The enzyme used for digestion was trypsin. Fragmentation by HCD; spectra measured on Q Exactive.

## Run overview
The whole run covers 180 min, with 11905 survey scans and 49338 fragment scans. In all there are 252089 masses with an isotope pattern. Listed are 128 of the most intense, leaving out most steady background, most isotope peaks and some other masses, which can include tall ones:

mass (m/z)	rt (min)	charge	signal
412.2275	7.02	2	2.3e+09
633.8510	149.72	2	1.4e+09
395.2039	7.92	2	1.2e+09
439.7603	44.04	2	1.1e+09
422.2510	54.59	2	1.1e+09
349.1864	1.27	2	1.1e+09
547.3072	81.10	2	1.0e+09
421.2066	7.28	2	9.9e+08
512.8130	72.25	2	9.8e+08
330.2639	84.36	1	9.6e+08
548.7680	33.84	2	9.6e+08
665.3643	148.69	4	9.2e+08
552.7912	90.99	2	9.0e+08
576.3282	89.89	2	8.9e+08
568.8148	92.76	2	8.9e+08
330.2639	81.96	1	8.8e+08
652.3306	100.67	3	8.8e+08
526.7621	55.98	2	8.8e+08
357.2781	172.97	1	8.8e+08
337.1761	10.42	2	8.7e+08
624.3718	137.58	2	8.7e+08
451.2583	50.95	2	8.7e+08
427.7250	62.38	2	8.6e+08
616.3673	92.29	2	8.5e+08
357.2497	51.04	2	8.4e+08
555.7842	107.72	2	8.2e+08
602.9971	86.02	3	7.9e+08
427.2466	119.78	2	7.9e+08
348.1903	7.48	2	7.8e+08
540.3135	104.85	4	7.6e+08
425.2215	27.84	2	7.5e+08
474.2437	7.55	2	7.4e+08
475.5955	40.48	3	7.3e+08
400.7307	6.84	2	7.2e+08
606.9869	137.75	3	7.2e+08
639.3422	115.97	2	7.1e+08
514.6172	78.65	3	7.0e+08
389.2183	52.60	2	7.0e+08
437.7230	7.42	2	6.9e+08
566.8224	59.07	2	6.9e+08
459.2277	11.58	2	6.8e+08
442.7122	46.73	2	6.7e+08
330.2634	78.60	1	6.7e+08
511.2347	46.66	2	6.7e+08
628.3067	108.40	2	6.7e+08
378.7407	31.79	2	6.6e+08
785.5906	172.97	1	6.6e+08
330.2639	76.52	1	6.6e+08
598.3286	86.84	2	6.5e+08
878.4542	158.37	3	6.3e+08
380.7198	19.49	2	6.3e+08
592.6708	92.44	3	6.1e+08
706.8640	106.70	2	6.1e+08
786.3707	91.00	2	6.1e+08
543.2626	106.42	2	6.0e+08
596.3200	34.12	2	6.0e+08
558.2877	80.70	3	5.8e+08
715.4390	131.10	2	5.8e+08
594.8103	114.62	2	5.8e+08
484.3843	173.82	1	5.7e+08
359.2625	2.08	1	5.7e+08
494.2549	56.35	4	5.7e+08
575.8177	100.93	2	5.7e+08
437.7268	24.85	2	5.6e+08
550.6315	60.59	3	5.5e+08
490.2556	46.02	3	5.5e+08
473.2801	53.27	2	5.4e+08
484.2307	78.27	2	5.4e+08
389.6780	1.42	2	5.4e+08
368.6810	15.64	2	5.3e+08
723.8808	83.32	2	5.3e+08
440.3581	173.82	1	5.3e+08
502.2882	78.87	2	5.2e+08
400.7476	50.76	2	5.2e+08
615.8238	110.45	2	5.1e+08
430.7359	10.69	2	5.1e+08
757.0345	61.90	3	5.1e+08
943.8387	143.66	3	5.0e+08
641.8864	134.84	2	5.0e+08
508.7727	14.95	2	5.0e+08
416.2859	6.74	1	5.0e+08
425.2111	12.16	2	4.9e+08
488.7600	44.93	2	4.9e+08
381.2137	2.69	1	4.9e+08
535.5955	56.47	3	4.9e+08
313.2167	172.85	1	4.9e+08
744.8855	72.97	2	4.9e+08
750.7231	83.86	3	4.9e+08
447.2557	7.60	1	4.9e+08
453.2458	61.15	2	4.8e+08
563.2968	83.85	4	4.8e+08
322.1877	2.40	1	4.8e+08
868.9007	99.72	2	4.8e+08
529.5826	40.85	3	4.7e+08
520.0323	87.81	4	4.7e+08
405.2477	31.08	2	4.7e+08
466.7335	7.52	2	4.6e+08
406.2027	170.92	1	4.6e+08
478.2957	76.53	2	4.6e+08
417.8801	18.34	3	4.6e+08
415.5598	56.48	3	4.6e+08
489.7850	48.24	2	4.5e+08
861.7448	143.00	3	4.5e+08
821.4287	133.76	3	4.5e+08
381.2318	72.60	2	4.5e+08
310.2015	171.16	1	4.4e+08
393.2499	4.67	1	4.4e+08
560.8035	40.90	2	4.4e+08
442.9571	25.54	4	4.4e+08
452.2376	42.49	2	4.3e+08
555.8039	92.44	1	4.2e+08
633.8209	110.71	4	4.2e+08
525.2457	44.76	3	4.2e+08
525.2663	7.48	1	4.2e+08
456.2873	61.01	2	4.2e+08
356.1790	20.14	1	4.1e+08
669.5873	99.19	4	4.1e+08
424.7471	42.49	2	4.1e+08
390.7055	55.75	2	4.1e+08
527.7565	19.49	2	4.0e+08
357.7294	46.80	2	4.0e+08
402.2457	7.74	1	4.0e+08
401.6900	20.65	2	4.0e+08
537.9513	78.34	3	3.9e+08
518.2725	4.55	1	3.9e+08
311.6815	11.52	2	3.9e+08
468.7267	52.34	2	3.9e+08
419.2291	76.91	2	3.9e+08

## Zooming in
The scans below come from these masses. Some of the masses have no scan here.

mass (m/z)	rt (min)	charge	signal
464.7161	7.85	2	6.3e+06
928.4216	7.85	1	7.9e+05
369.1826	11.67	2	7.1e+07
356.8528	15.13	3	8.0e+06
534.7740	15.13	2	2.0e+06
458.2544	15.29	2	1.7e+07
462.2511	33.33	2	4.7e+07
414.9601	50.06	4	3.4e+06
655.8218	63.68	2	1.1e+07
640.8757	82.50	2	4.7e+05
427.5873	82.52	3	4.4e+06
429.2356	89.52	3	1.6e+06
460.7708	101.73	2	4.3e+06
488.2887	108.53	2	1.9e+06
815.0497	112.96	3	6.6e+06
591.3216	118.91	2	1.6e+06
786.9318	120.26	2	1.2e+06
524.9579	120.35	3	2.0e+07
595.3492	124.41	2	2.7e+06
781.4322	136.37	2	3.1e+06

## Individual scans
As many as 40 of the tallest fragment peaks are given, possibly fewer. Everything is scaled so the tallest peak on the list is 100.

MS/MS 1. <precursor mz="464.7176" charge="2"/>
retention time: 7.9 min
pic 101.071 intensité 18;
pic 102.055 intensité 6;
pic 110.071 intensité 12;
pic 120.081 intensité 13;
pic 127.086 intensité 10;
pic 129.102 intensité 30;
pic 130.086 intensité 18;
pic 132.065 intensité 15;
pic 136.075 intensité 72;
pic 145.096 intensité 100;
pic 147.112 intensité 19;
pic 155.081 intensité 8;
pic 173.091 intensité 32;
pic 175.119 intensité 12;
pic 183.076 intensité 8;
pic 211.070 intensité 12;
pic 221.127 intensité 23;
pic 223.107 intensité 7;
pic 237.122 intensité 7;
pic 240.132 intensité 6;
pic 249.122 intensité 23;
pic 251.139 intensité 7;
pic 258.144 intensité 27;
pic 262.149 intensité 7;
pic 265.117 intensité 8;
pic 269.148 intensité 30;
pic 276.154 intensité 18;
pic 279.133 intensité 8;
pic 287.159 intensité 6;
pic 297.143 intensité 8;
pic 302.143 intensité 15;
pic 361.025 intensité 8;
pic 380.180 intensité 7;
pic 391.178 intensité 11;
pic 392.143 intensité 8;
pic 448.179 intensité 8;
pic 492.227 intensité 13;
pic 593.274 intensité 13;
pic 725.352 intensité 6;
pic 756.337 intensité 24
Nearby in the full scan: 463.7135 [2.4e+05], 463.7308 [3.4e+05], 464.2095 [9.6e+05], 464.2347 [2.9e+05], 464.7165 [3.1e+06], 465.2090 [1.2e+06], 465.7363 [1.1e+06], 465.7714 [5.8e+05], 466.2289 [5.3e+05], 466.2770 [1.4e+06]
Best match: TAYTTDEK (99%)
Assigned peaks:
* 145.096 = a2
* 136.075 = imm Y
* 173.091 = b2
* 129.102 = y1-H2O
* 258.144 = y2-H2O
* 756.337 = y6
* 147.112 = y1
* 130.086 = y1-NH3
* 276.154 = y2
* 593.274 = y5
* 492.227 = y4
* 391.178 = y3
* 265.117 = internal YT
* 155.081 = b2-H2O
* 297.143 = y5++
* 237.122 = internal YT-CO
* 102.055 = imm E

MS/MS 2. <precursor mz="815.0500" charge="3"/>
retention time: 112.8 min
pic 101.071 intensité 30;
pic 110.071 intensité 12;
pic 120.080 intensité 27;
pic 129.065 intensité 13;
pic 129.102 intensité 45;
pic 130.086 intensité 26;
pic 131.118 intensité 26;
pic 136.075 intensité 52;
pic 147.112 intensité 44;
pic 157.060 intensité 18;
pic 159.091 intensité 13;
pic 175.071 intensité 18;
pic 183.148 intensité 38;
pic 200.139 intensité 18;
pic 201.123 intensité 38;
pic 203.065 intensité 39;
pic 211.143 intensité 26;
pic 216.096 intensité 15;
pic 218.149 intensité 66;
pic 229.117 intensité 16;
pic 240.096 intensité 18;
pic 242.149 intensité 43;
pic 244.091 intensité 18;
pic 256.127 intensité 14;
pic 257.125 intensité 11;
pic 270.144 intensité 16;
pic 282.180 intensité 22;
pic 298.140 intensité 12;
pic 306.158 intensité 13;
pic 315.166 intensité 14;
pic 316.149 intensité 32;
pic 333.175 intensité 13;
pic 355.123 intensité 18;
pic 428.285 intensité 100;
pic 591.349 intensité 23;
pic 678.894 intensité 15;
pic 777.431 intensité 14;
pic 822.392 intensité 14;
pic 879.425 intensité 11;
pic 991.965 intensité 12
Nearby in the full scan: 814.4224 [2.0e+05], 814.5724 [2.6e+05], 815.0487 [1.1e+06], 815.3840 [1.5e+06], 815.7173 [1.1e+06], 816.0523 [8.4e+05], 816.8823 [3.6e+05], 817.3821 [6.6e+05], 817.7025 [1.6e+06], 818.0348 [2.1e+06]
Best match: SDLQQDLDDSNYSK(cam)WYPIAK (35%)
Assigned peaks:
* 428.285 = y4
* 218.149 = y2
* 136.075 = imm Y
* 129.102 = y1-H2O
* 147.112 = y1
* 242.149 = internal LQ
* 203.065 = b2
* 183.148 = internal PI-CO
* 201.123 = y2-NH3
* 316.149 = b3
* 101.071 = imm Q
* 130.086 = y1-NH3
* 211.143 = internal PI
* 591.349 = y5
* 282.180 = internal PIA
* 200.139 = y2-H2O
* 175.071 = a2
* 244.091 = internal QD
* 229.117 = internal DL
* 216.096 = internal QD-CO
* 777.431 = y6
* 822.392 = y13++
* 159.091 = imm W
* 298.140 = b3-H2O
* 991.965 = y16-NH3++
* 257.125 = internal QQ

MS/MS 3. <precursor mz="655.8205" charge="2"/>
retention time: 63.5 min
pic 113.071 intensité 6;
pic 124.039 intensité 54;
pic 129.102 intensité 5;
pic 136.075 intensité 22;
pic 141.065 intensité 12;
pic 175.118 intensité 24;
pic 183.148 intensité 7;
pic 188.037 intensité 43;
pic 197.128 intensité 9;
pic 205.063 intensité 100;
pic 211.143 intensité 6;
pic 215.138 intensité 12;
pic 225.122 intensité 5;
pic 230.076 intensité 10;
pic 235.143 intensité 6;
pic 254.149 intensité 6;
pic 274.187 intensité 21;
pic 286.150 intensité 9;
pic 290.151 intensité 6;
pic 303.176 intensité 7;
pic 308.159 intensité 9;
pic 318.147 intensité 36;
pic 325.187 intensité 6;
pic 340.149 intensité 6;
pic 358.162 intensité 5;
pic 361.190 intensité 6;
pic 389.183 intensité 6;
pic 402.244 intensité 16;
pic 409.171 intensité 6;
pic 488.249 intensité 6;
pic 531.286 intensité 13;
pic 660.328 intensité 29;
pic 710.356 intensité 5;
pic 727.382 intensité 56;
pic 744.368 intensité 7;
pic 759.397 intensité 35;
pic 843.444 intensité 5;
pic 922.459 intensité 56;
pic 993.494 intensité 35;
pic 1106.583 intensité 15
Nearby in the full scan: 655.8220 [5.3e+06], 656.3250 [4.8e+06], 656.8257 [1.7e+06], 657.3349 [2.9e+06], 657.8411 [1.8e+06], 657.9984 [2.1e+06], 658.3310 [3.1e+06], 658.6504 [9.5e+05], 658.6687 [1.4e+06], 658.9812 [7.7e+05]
Best match: GM(ox)LAYVEEVQR (99%)
Assigned peaks:
* 205.063 = b2
* 922.459 = y7
* 318.147 = b3
* 993.494 = y8
* 759.397 = y6
* 660.328 = y5
* 175.118 = y1
* 136.075 = imm Y
* 402.244 = y3
* 1106.583 = y9
* 531.286 = y4
* 141.065 = b2-CH4SO
* 286.150 = y2-NH3
* 303.176 = y2
* 389.183 = b4
* 361.190 = a4
* 340.149 = internal VEE-H2O
* 325.187 = b4-CH4SO
* 290.151 = a3
* 254.149 = b3-CH4SO
* 488.249 = y8-H2O++
* 358.162 = internal VEE

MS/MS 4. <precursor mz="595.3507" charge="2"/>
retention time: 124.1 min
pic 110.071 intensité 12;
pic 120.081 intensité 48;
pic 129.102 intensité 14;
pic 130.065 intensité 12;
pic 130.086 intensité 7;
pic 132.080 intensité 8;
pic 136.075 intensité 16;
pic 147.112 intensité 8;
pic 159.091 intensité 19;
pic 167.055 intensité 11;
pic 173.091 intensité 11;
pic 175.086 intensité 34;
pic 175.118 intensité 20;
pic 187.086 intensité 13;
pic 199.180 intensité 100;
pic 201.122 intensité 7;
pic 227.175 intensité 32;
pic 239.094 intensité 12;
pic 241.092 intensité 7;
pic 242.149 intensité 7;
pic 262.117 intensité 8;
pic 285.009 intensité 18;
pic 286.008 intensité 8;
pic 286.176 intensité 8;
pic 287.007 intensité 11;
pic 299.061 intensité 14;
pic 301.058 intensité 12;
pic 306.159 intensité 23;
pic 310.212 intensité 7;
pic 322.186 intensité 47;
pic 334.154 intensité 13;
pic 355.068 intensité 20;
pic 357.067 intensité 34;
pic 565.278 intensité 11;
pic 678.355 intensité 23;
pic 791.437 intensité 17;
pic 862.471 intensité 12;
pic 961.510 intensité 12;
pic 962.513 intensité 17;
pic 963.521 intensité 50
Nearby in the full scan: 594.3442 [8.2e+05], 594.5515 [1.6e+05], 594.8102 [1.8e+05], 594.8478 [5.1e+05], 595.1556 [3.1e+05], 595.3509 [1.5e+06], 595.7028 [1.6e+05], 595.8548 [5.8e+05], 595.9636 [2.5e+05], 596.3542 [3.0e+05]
Best match: LITAILQDFR (99%)
Assigned peaks:
* 199.180 = a2
* 963.521 = y8
* 120.081 = imm F
* 322.186 = y2
* 227.175 = b2
* 678.355 = y5
* 175.118 = y1
* 791.437 = y6
* 862.471 = y7
* 173.091 = internal TA
* 286.176 = internal ITA
* 242.149 = internal LQ
* 310.212 = b3-H2O

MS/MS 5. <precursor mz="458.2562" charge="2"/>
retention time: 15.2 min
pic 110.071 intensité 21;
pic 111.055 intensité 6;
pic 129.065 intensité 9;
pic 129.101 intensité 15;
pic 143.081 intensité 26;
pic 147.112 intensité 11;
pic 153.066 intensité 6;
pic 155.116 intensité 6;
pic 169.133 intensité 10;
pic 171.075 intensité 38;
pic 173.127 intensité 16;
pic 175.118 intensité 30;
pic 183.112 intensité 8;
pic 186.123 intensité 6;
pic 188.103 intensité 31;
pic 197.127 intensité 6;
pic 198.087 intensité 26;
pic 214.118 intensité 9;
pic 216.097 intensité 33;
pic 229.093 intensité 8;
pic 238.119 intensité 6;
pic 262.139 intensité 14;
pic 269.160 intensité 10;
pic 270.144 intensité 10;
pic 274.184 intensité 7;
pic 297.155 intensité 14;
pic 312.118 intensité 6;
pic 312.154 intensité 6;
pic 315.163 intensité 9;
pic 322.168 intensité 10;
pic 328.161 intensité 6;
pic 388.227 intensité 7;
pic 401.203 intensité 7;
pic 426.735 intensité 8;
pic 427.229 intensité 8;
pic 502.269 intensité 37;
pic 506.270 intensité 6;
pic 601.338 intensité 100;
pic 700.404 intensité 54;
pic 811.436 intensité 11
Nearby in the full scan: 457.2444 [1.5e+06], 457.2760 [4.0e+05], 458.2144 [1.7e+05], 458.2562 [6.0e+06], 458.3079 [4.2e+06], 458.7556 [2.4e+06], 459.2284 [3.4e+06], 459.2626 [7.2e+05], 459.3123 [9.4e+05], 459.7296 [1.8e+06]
Best match: NTVVNNVR (99%)
Assigned peaks:
* 601.338 = y5
* 700.404 = y6
* 502.269 = y4
* 216.097 = b2
* 188.103 = a2
* 175.118 = y1
* 198.087 = b2-H2O
* 297.155 = b3-H2O
* 315.163 = b3
* 214.118 = internal VN
* 229.093 = internal NN
* 427.229 = internal VVNN
* 274.184 = y2
* 388.227 = y3
* 328.161 = internal VNN
* 186.123 = internal VN-CO

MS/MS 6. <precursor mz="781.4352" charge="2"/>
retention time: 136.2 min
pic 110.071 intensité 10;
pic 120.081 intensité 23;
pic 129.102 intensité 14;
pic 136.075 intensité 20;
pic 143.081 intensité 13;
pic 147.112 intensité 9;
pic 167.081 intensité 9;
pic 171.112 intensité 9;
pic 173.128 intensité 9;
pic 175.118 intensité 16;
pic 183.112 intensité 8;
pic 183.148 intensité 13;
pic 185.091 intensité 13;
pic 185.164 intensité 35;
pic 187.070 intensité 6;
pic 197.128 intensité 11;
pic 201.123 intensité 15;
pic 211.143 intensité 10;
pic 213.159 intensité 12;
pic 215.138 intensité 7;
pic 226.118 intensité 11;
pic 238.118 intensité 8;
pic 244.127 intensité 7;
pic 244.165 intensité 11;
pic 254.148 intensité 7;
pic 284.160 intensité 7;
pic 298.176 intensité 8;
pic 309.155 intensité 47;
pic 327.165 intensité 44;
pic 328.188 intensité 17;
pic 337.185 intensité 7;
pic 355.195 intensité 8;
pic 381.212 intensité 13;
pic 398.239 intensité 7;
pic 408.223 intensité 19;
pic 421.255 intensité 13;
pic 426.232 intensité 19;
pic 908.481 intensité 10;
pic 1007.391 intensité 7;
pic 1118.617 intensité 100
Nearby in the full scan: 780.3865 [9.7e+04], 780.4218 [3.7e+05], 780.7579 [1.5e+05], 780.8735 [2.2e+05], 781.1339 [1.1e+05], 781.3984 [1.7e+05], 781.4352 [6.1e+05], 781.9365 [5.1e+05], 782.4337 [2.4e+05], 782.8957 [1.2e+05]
Best match: AATTVPLSTIADVFR (90%)
Assigned peaks:
* 1118.617 = y10
* 327.165 = b4-H2O
* 120.081 = imm F
* 426.232 = b5-H2O
* 175.118 = y1
* 201.123 = internal TV
* 143.081 = b2
* 183.148 = internal PL-CO
* 421.255 = y3
* 226.118 = b3-H2O
* 197.128 = internal VP
* 211.143 = internal PL
* 908.481 = y8
* 173.128 = internal TV-CO
* 298.176 = internal TVP
* 183.112 = internal TV-H2O
* 215.138 = internal TI
* 244.127 = b3
* 187.070 = internal AD

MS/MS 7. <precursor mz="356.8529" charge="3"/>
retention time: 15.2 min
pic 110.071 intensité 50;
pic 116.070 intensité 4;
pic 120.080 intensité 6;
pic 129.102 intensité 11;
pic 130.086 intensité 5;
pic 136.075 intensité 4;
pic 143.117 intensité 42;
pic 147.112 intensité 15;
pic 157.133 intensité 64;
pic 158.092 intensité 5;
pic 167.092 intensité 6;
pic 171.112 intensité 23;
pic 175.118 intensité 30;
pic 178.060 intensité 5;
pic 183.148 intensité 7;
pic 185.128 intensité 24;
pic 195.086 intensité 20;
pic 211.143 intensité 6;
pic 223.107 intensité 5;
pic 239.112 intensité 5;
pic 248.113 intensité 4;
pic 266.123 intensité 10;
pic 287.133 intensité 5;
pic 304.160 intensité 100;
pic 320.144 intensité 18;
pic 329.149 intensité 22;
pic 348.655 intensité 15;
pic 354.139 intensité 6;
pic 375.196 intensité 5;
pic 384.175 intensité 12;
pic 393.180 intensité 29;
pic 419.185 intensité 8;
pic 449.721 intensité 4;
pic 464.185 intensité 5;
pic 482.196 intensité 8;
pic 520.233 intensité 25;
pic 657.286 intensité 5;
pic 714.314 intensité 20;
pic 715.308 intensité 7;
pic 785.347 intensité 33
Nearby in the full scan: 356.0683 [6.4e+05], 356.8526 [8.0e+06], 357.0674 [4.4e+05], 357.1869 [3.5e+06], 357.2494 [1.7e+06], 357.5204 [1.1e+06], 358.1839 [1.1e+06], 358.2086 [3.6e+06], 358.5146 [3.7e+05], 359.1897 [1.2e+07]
Best match: VAIAGHTDER (99%)
Assigned peaks:
* 304.160 = y2
* 157.133 = internal AI-CO
* 110.071 = imm H
* 143.117 = a2
* 785.347 = y7
* 175.118 = y1
* 393.180 = y7++
* 520.233 = y4
* 185.128 = internal AI
* 171.112 = b2
* 329.149 = y5++
* 714.314 = y6
* 195.086 = internal GH
* 320.144 = y5-H2O++
* 348.655 = y6-H2O++
* 384.175 = y7-H2O++
* 266.123 = internal AGH
* 419.185 = y3
* 167.092 = internal GH-CO
* 354.139 = internal HTD
* 657.286 = y5
* 239.112 = internal HT
* 287.133 = y2-NH3
* 158.092 = y1-NH3
* 449.721 = y8++

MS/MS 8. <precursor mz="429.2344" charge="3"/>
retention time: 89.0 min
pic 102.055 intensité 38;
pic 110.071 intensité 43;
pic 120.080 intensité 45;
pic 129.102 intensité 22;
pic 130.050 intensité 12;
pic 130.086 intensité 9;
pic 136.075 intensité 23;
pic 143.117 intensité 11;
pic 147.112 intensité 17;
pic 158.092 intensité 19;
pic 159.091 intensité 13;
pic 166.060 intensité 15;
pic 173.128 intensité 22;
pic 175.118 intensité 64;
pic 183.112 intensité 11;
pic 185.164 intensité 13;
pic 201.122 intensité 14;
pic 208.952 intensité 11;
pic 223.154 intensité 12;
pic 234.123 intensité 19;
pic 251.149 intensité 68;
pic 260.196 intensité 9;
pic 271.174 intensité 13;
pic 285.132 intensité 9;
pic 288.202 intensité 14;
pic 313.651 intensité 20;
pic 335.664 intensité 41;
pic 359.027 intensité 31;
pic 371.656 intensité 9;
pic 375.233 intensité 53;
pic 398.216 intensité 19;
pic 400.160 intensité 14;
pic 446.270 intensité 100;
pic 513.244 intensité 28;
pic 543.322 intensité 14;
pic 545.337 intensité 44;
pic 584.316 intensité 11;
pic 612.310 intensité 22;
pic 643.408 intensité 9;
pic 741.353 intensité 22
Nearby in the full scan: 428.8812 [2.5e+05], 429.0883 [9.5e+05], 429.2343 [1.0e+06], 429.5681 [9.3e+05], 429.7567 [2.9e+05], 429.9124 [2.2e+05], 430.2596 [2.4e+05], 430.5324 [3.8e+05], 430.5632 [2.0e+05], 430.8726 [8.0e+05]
Best match: LHFDVEVASIR (99%)
Assigned peaks:
* 446.270 = y4
* 251.149 = b2
* 175.118 = y1
* 375.233 = y3
* 120.080 = imm F
* 545.337 = y5
* 110.071 = imm H
* 102.055 = imm E
* 513.244 = b4
* 741.353 = b6
* 612.310 = b5
* 173.128 = internal SI-CO
* 158.092 = y1-NH3
* 398.216 = b3
* 201.122 = internal SI
* 288.202 = y2
* 400.160 = internal HFD
* 271.174 = y2-NH3
* 223.154 = a2
* 183.112 = internal SI-H2O
* 584.316 = a5
* 285.132 = internal HF

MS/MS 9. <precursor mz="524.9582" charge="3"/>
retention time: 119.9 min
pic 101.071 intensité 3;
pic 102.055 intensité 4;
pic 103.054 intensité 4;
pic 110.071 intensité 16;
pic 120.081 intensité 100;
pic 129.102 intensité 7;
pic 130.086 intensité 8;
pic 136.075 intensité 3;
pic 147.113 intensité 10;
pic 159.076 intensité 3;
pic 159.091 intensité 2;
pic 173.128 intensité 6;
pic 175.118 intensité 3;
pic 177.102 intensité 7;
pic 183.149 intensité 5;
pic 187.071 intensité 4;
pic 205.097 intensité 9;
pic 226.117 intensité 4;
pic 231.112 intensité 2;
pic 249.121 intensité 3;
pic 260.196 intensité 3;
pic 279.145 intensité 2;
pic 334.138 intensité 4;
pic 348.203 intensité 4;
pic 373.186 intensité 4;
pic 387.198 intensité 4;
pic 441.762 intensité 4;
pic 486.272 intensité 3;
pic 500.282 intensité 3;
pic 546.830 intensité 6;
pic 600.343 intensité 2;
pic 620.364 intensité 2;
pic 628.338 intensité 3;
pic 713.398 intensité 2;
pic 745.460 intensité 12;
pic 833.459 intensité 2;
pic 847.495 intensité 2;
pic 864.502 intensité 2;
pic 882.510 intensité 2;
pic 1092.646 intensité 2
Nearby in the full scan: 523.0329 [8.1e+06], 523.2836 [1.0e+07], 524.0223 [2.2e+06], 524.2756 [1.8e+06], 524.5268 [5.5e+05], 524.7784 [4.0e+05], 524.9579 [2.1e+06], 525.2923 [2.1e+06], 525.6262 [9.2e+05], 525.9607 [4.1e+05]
Best match: FGEFPIHPQFLIK (99%)
Assigned peaks:
* 120.081 = imm F
* 110.071 = imm H
* 745.460 = y6
* 147.113 = y1
* 205.097 = b2
* 130.086 = y1-NH3
* 177.102 = a2
* 129.102 = y1-H2O
* 546.830 = y9++
* 102.055 = imm E
* 226.117 = internal PQ
* 334.138 = b3
* 348.203 = internal PIH
* 441.762 = y7++
* 187.071 = internal GE
* 373.186 = internal PQF
* 101.071 = imm Q
* 260.196 = y2
* 486.272 = internal PQFL
* 159.076 = internal GE-CO
* 713.398 = y12++
* 882.510 = y7
* 1092.646 = y9
* 620.364 = y10++

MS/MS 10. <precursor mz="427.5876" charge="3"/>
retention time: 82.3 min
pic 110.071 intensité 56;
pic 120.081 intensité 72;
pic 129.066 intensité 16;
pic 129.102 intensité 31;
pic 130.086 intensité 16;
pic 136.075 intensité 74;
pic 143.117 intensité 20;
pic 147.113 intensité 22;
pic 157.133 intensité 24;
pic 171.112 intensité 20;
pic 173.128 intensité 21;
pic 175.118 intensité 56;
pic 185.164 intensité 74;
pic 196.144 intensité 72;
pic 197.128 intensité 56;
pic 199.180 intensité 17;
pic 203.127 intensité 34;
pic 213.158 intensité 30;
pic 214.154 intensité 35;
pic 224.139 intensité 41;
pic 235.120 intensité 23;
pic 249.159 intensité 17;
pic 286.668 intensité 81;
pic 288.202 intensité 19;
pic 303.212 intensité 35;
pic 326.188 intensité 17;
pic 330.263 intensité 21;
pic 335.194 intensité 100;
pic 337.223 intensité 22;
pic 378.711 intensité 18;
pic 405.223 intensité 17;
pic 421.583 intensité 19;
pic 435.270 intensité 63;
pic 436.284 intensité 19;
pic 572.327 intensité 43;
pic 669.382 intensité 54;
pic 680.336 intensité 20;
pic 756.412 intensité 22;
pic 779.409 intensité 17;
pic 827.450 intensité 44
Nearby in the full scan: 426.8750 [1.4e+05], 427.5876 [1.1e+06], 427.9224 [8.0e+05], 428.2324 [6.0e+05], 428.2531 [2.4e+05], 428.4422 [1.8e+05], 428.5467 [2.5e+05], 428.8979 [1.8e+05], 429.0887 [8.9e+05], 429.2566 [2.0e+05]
Best match: QLLVASPHFLR (99%)
Assigned peaks:
* 335.194 = y5++
* 286.668 = y4++
* 185.164 = internal LV-CO
* 120.081 = imm F
* 435.270 = y3
* 110.071 = imm H
* 175.118 = y1
* 669.382 = y5
* 827.450 = y7
* 572.327 = y4
* 224.139 = b2-H2O
* 214.154 = a2
* 213.158 = internal LV
* 235.120 = internal PH
* 756.412 = y6
* 337.223 = b3-H2O
* 171.112 = internal VA
* 143.117 = internal VA-CO
* 421.583 = prec-H2O+++
* 288.202 = y2
* 378.711 = y6++
* 405.223 = y7-H2O++

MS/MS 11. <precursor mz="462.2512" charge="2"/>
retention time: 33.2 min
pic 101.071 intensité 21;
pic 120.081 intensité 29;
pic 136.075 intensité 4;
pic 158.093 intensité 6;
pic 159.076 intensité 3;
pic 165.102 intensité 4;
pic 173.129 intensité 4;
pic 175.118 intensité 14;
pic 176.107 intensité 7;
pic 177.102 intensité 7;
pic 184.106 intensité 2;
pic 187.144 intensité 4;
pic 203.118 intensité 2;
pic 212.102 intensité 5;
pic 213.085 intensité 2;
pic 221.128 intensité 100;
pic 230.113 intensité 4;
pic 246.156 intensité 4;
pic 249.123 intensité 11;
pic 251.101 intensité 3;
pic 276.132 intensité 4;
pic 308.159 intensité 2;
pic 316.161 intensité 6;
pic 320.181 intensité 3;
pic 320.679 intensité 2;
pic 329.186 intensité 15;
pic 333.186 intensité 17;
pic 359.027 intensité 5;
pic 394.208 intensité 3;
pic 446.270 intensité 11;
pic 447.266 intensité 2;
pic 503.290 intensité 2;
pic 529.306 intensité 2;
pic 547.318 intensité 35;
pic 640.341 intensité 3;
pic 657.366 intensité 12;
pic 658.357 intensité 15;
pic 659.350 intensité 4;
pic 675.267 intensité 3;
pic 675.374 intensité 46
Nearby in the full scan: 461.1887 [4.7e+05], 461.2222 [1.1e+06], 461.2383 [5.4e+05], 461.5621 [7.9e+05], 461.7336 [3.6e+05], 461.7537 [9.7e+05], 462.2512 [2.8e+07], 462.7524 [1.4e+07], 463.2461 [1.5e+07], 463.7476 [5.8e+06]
Best match: TFQTISAR (99%)
Assigned peaks:
* 221.128 = a2
* 675.374 = y6
* 547.318 = y5
* 120.081 = imm F
* 101.071 = imm Q
* 333.186 = y3
* 329.186 = y6-H2O++
* 175.118 = y1
* 657.366 = y6-H2O
* 249.123 = b2
* 446.270 = y4
* 316.161 = y3-NH3
* 158.093 = y1-NH3
* 212.102 = internal QT-H2O
* 276.132 = internal FQ
* 230.113 = internal QT
* 246.156 = y2
* 159.076 = internal SA
* 529.306 = y5-H2O

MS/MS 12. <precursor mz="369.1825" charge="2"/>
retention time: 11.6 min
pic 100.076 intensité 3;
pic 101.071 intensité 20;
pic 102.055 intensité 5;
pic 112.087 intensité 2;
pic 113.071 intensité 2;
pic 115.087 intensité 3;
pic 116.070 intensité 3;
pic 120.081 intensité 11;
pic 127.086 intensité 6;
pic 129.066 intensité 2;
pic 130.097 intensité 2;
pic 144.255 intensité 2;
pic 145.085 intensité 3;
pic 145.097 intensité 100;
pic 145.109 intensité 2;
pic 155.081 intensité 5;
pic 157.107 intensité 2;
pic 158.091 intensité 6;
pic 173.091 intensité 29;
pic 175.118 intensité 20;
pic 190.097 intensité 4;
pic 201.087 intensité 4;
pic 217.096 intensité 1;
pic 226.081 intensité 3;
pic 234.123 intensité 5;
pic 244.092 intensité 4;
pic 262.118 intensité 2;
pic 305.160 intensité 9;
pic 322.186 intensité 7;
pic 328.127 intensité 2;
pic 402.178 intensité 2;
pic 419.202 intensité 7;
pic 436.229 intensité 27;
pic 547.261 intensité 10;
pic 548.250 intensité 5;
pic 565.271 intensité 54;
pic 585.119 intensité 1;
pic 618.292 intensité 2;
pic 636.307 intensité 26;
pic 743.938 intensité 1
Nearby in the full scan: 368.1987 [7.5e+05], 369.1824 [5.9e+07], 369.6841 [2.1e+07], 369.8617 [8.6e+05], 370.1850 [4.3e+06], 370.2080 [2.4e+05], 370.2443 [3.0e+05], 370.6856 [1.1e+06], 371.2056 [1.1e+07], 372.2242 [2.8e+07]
Best match: TADGAFR (95%)
Assigned peaks:
* 145.097 = a2
* 565.271 = y5
* 173.091 = b2
* 636.307 = y6
* 175.118 = y1
* 101.071 = internal GA-CO
* 120.081 = imm F
* 547.261 = y5-H2O
* 305.160 = y2-NH3
* 322.186 = y2
* 158.091 = y1-NH3
* 155.081 = b2-H2O
* 548.250 = y5-NH3
* 244.092 = internal ADG
* 112.087 = imm R-NH3
* 129.066 = internal GA
* 157.107 = y1-H2O
* 618.292 = y6-H2O

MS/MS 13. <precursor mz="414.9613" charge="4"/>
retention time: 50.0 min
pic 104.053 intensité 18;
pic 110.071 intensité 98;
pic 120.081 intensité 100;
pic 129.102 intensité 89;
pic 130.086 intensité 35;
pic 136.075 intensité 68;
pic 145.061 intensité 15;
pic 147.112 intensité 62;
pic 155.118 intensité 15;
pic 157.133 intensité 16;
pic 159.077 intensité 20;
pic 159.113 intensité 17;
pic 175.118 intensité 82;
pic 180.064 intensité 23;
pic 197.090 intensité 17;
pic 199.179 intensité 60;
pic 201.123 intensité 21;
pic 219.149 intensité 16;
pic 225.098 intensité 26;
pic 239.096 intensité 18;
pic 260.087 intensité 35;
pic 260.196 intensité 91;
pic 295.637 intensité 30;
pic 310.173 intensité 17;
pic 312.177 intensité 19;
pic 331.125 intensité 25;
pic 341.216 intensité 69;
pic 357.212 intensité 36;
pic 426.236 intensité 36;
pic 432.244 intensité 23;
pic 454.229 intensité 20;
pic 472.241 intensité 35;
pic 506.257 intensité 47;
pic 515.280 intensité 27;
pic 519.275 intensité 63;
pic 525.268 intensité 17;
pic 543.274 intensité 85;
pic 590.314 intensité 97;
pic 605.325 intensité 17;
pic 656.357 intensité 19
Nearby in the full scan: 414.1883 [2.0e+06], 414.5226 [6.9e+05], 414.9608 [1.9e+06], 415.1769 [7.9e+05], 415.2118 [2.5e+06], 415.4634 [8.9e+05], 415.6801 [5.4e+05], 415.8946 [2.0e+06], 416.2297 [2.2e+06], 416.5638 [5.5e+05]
Best match: IHSHDLMAFVGHHR (90%)
Assigned peaks:
* 120.081 = imm F
* 110.071 = imm H
* 175.118 = y1
* 506.257 = y4
* 295.637 = b5++
* 312.177 = y2
* 104.053 = imm M
* 605.325 = y5

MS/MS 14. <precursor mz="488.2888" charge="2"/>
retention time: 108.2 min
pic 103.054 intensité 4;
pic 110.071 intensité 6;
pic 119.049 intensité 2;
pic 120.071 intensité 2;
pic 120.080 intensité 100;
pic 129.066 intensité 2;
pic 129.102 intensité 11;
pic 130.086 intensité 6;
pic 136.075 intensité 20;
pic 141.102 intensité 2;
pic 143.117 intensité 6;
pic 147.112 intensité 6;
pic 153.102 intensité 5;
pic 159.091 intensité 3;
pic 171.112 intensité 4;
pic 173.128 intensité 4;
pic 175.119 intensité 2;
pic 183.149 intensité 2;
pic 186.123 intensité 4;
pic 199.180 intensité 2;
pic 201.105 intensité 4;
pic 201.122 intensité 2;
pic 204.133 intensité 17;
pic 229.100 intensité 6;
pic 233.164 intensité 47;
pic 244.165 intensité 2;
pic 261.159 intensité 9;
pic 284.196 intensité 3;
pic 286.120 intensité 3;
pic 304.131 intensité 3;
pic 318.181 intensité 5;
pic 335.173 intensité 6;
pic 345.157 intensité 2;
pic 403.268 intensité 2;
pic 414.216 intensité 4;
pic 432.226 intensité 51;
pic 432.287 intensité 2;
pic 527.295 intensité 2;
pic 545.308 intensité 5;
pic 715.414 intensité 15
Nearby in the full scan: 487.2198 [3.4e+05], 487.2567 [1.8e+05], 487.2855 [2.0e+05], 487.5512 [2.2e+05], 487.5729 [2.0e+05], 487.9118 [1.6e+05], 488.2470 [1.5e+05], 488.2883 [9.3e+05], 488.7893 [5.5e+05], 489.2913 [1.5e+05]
Best match: FLGIIPMGK (98%)
Assigned peaks:
* 120.080 = imm F
* 432.226 = y4
* 233.164 = a2
* 204.133 = y2
* 715.414 = y7
* 129.102 = y1-H2O
* 261.159 = b2
* 130.086 = y1-NH3
* 143.117 = internal LG-CO
* 229.100 = internal PM
* 335.173 = y3
* 147.112 = y1
* 545.308 = y5
* 318.181 = b3
* 171.112 = internal LG
* 201.105 = internal PM-CO
* 186.123 = y2-H2O
* 414.216 = y4-H2O
* 284.196 = internal LGI
* 286.120 = internal PMG

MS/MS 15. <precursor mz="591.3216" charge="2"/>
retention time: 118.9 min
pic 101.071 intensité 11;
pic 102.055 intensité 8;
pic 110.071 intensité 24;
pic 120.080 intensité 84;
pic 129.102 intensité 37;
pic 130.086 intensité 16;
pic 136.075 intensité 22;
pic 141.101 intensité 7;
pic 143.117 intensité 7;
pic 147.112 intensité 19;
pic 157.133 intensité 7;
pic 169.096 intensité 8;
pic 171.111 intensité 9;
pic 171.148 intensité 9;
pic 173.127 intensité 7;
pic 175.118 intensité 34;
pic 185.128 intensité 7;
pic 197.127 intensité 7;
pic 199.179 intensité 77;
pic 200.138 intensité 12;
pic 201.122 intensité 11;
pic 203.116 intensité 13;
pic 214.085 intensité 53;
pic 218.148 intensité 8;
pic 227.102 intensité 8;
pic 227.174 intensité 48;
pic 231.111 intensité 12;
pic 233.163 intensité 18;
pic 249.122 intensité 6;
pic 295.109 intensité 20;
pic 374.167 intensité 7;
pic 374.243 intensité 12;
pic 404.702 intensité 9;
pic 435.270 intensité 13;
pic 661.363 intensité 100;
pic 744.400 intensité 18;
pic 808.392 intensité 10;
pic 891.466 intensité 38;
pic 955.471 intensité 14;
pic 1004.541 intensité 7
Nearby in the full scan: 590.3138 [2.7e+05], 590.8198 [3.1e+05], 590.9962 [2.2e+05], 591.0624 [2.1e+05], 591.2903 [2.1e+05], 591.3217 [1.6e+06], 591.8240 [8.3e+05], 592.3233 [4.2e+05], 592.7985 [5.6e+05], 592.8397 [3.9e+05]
Best match: ILFM(ox)PEFLR (99%)
Assigned peaks:
* 661.363 = y5
* 120.080 = imm F
* 199.179 = a2
* 227.174 = b2
* 891.466 = y7-CH4SO
* 175.118 = y1
* 295.109 = internal FM(ox)
* 744.400 = y6-CH4SO
* 955.471 = y7
* 435.270 = y3
* 374.243 = b3
* 808.392 = y6
* 404.702 = y6++
* 227.102 = internal PE
* 102.055 = imm E
* 374.167 = internal PEF

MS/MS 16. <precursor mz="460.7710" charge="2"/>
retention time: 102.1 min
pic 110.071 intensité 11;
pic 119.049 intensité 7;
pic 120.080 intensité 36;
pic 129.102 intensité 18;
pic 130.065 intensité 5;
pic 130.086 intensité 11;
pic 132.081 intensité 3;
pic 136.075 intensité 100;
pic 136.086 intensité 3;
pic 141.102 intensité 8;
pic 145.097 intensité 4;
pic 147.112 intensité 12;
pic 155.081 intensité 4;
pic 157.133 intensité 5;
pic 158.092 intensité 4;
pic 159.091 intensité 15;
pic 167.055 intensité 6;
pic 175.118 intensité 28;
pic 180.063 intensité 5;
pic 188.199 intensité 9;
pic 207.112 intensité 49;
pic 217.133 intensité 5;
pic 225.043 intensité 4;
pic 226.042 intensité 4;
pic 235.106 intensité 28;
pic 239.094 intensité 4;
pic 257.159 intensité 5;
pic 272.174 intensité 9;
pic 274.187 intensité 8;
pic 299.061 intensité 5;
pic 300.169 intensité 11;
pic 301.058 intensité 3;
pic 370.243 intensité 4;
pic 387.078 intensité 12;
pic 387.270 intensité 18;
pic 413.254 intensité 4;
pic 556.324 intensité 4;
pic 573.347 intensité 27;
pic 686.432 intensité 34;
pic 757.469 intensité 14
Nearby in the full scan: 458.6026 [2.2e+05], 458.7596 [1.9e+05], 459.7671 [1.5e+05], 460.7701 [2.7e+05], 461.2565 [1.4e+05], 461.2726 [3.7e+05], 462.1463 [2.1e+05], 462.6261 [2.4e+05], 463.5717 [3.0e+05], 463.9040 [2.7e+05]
Best match: YALWLVR (99%)
Assigned peaks:
* 136.075 = imm Y
* 207.112 = a2
* 686.432 = y5
* 175.118 = y1
* 235.106 = b2
* 573.347 = y4
* 387.270 = y3
* 159.091 = imm W
* 757.469 = y6
* 300.169 = internal LW
* 272.174 = internal LW-CO
* 274.187 = y2
* 257.159 = y2-NH3
* 158.092 = y1-NH3
* 370.243 = y3-NH3
* 556.324 = y4-NH3
* 413.254 = internal LWL

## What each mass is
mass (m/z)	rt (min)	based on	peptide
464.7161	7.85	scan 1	TAYTTDEK
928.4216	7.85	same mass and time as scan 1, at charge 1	TAYTTDEK
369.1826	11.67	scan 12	TADGAFR
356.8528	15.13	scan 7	VAIAGHTDER
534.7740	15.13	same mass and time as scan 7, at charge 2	VAIAGHTDER
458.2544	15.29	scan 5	NTVVNNVR
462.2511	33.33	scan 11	TFQTISAR
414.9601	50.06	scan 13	IHSHDLMAFVGHHR
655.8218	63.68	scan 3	GM(ox)LAYVEEVQR
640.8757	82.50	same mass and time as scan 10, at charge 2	QLLVASPHFLR
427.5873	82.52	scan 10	QLLVASPHFLR
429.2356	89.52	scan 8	LHFDVEVASIR
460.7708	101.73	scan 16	YALWLVR
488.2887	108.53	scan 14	FLGIIPMGK
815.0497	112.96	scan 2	SDLQQDLDDSNYSK(cam)WYPIAK (only a guess)
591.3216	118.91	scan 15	ILFM(ox)PEFLR
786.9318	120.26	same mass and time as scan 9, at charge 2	FGEFPIHPQFLIK
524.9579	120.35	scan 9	FGEFPIHPQFLIK
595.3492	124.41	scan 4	LITAILQDFR
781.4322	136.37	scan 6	AATTVPLSTIADVFR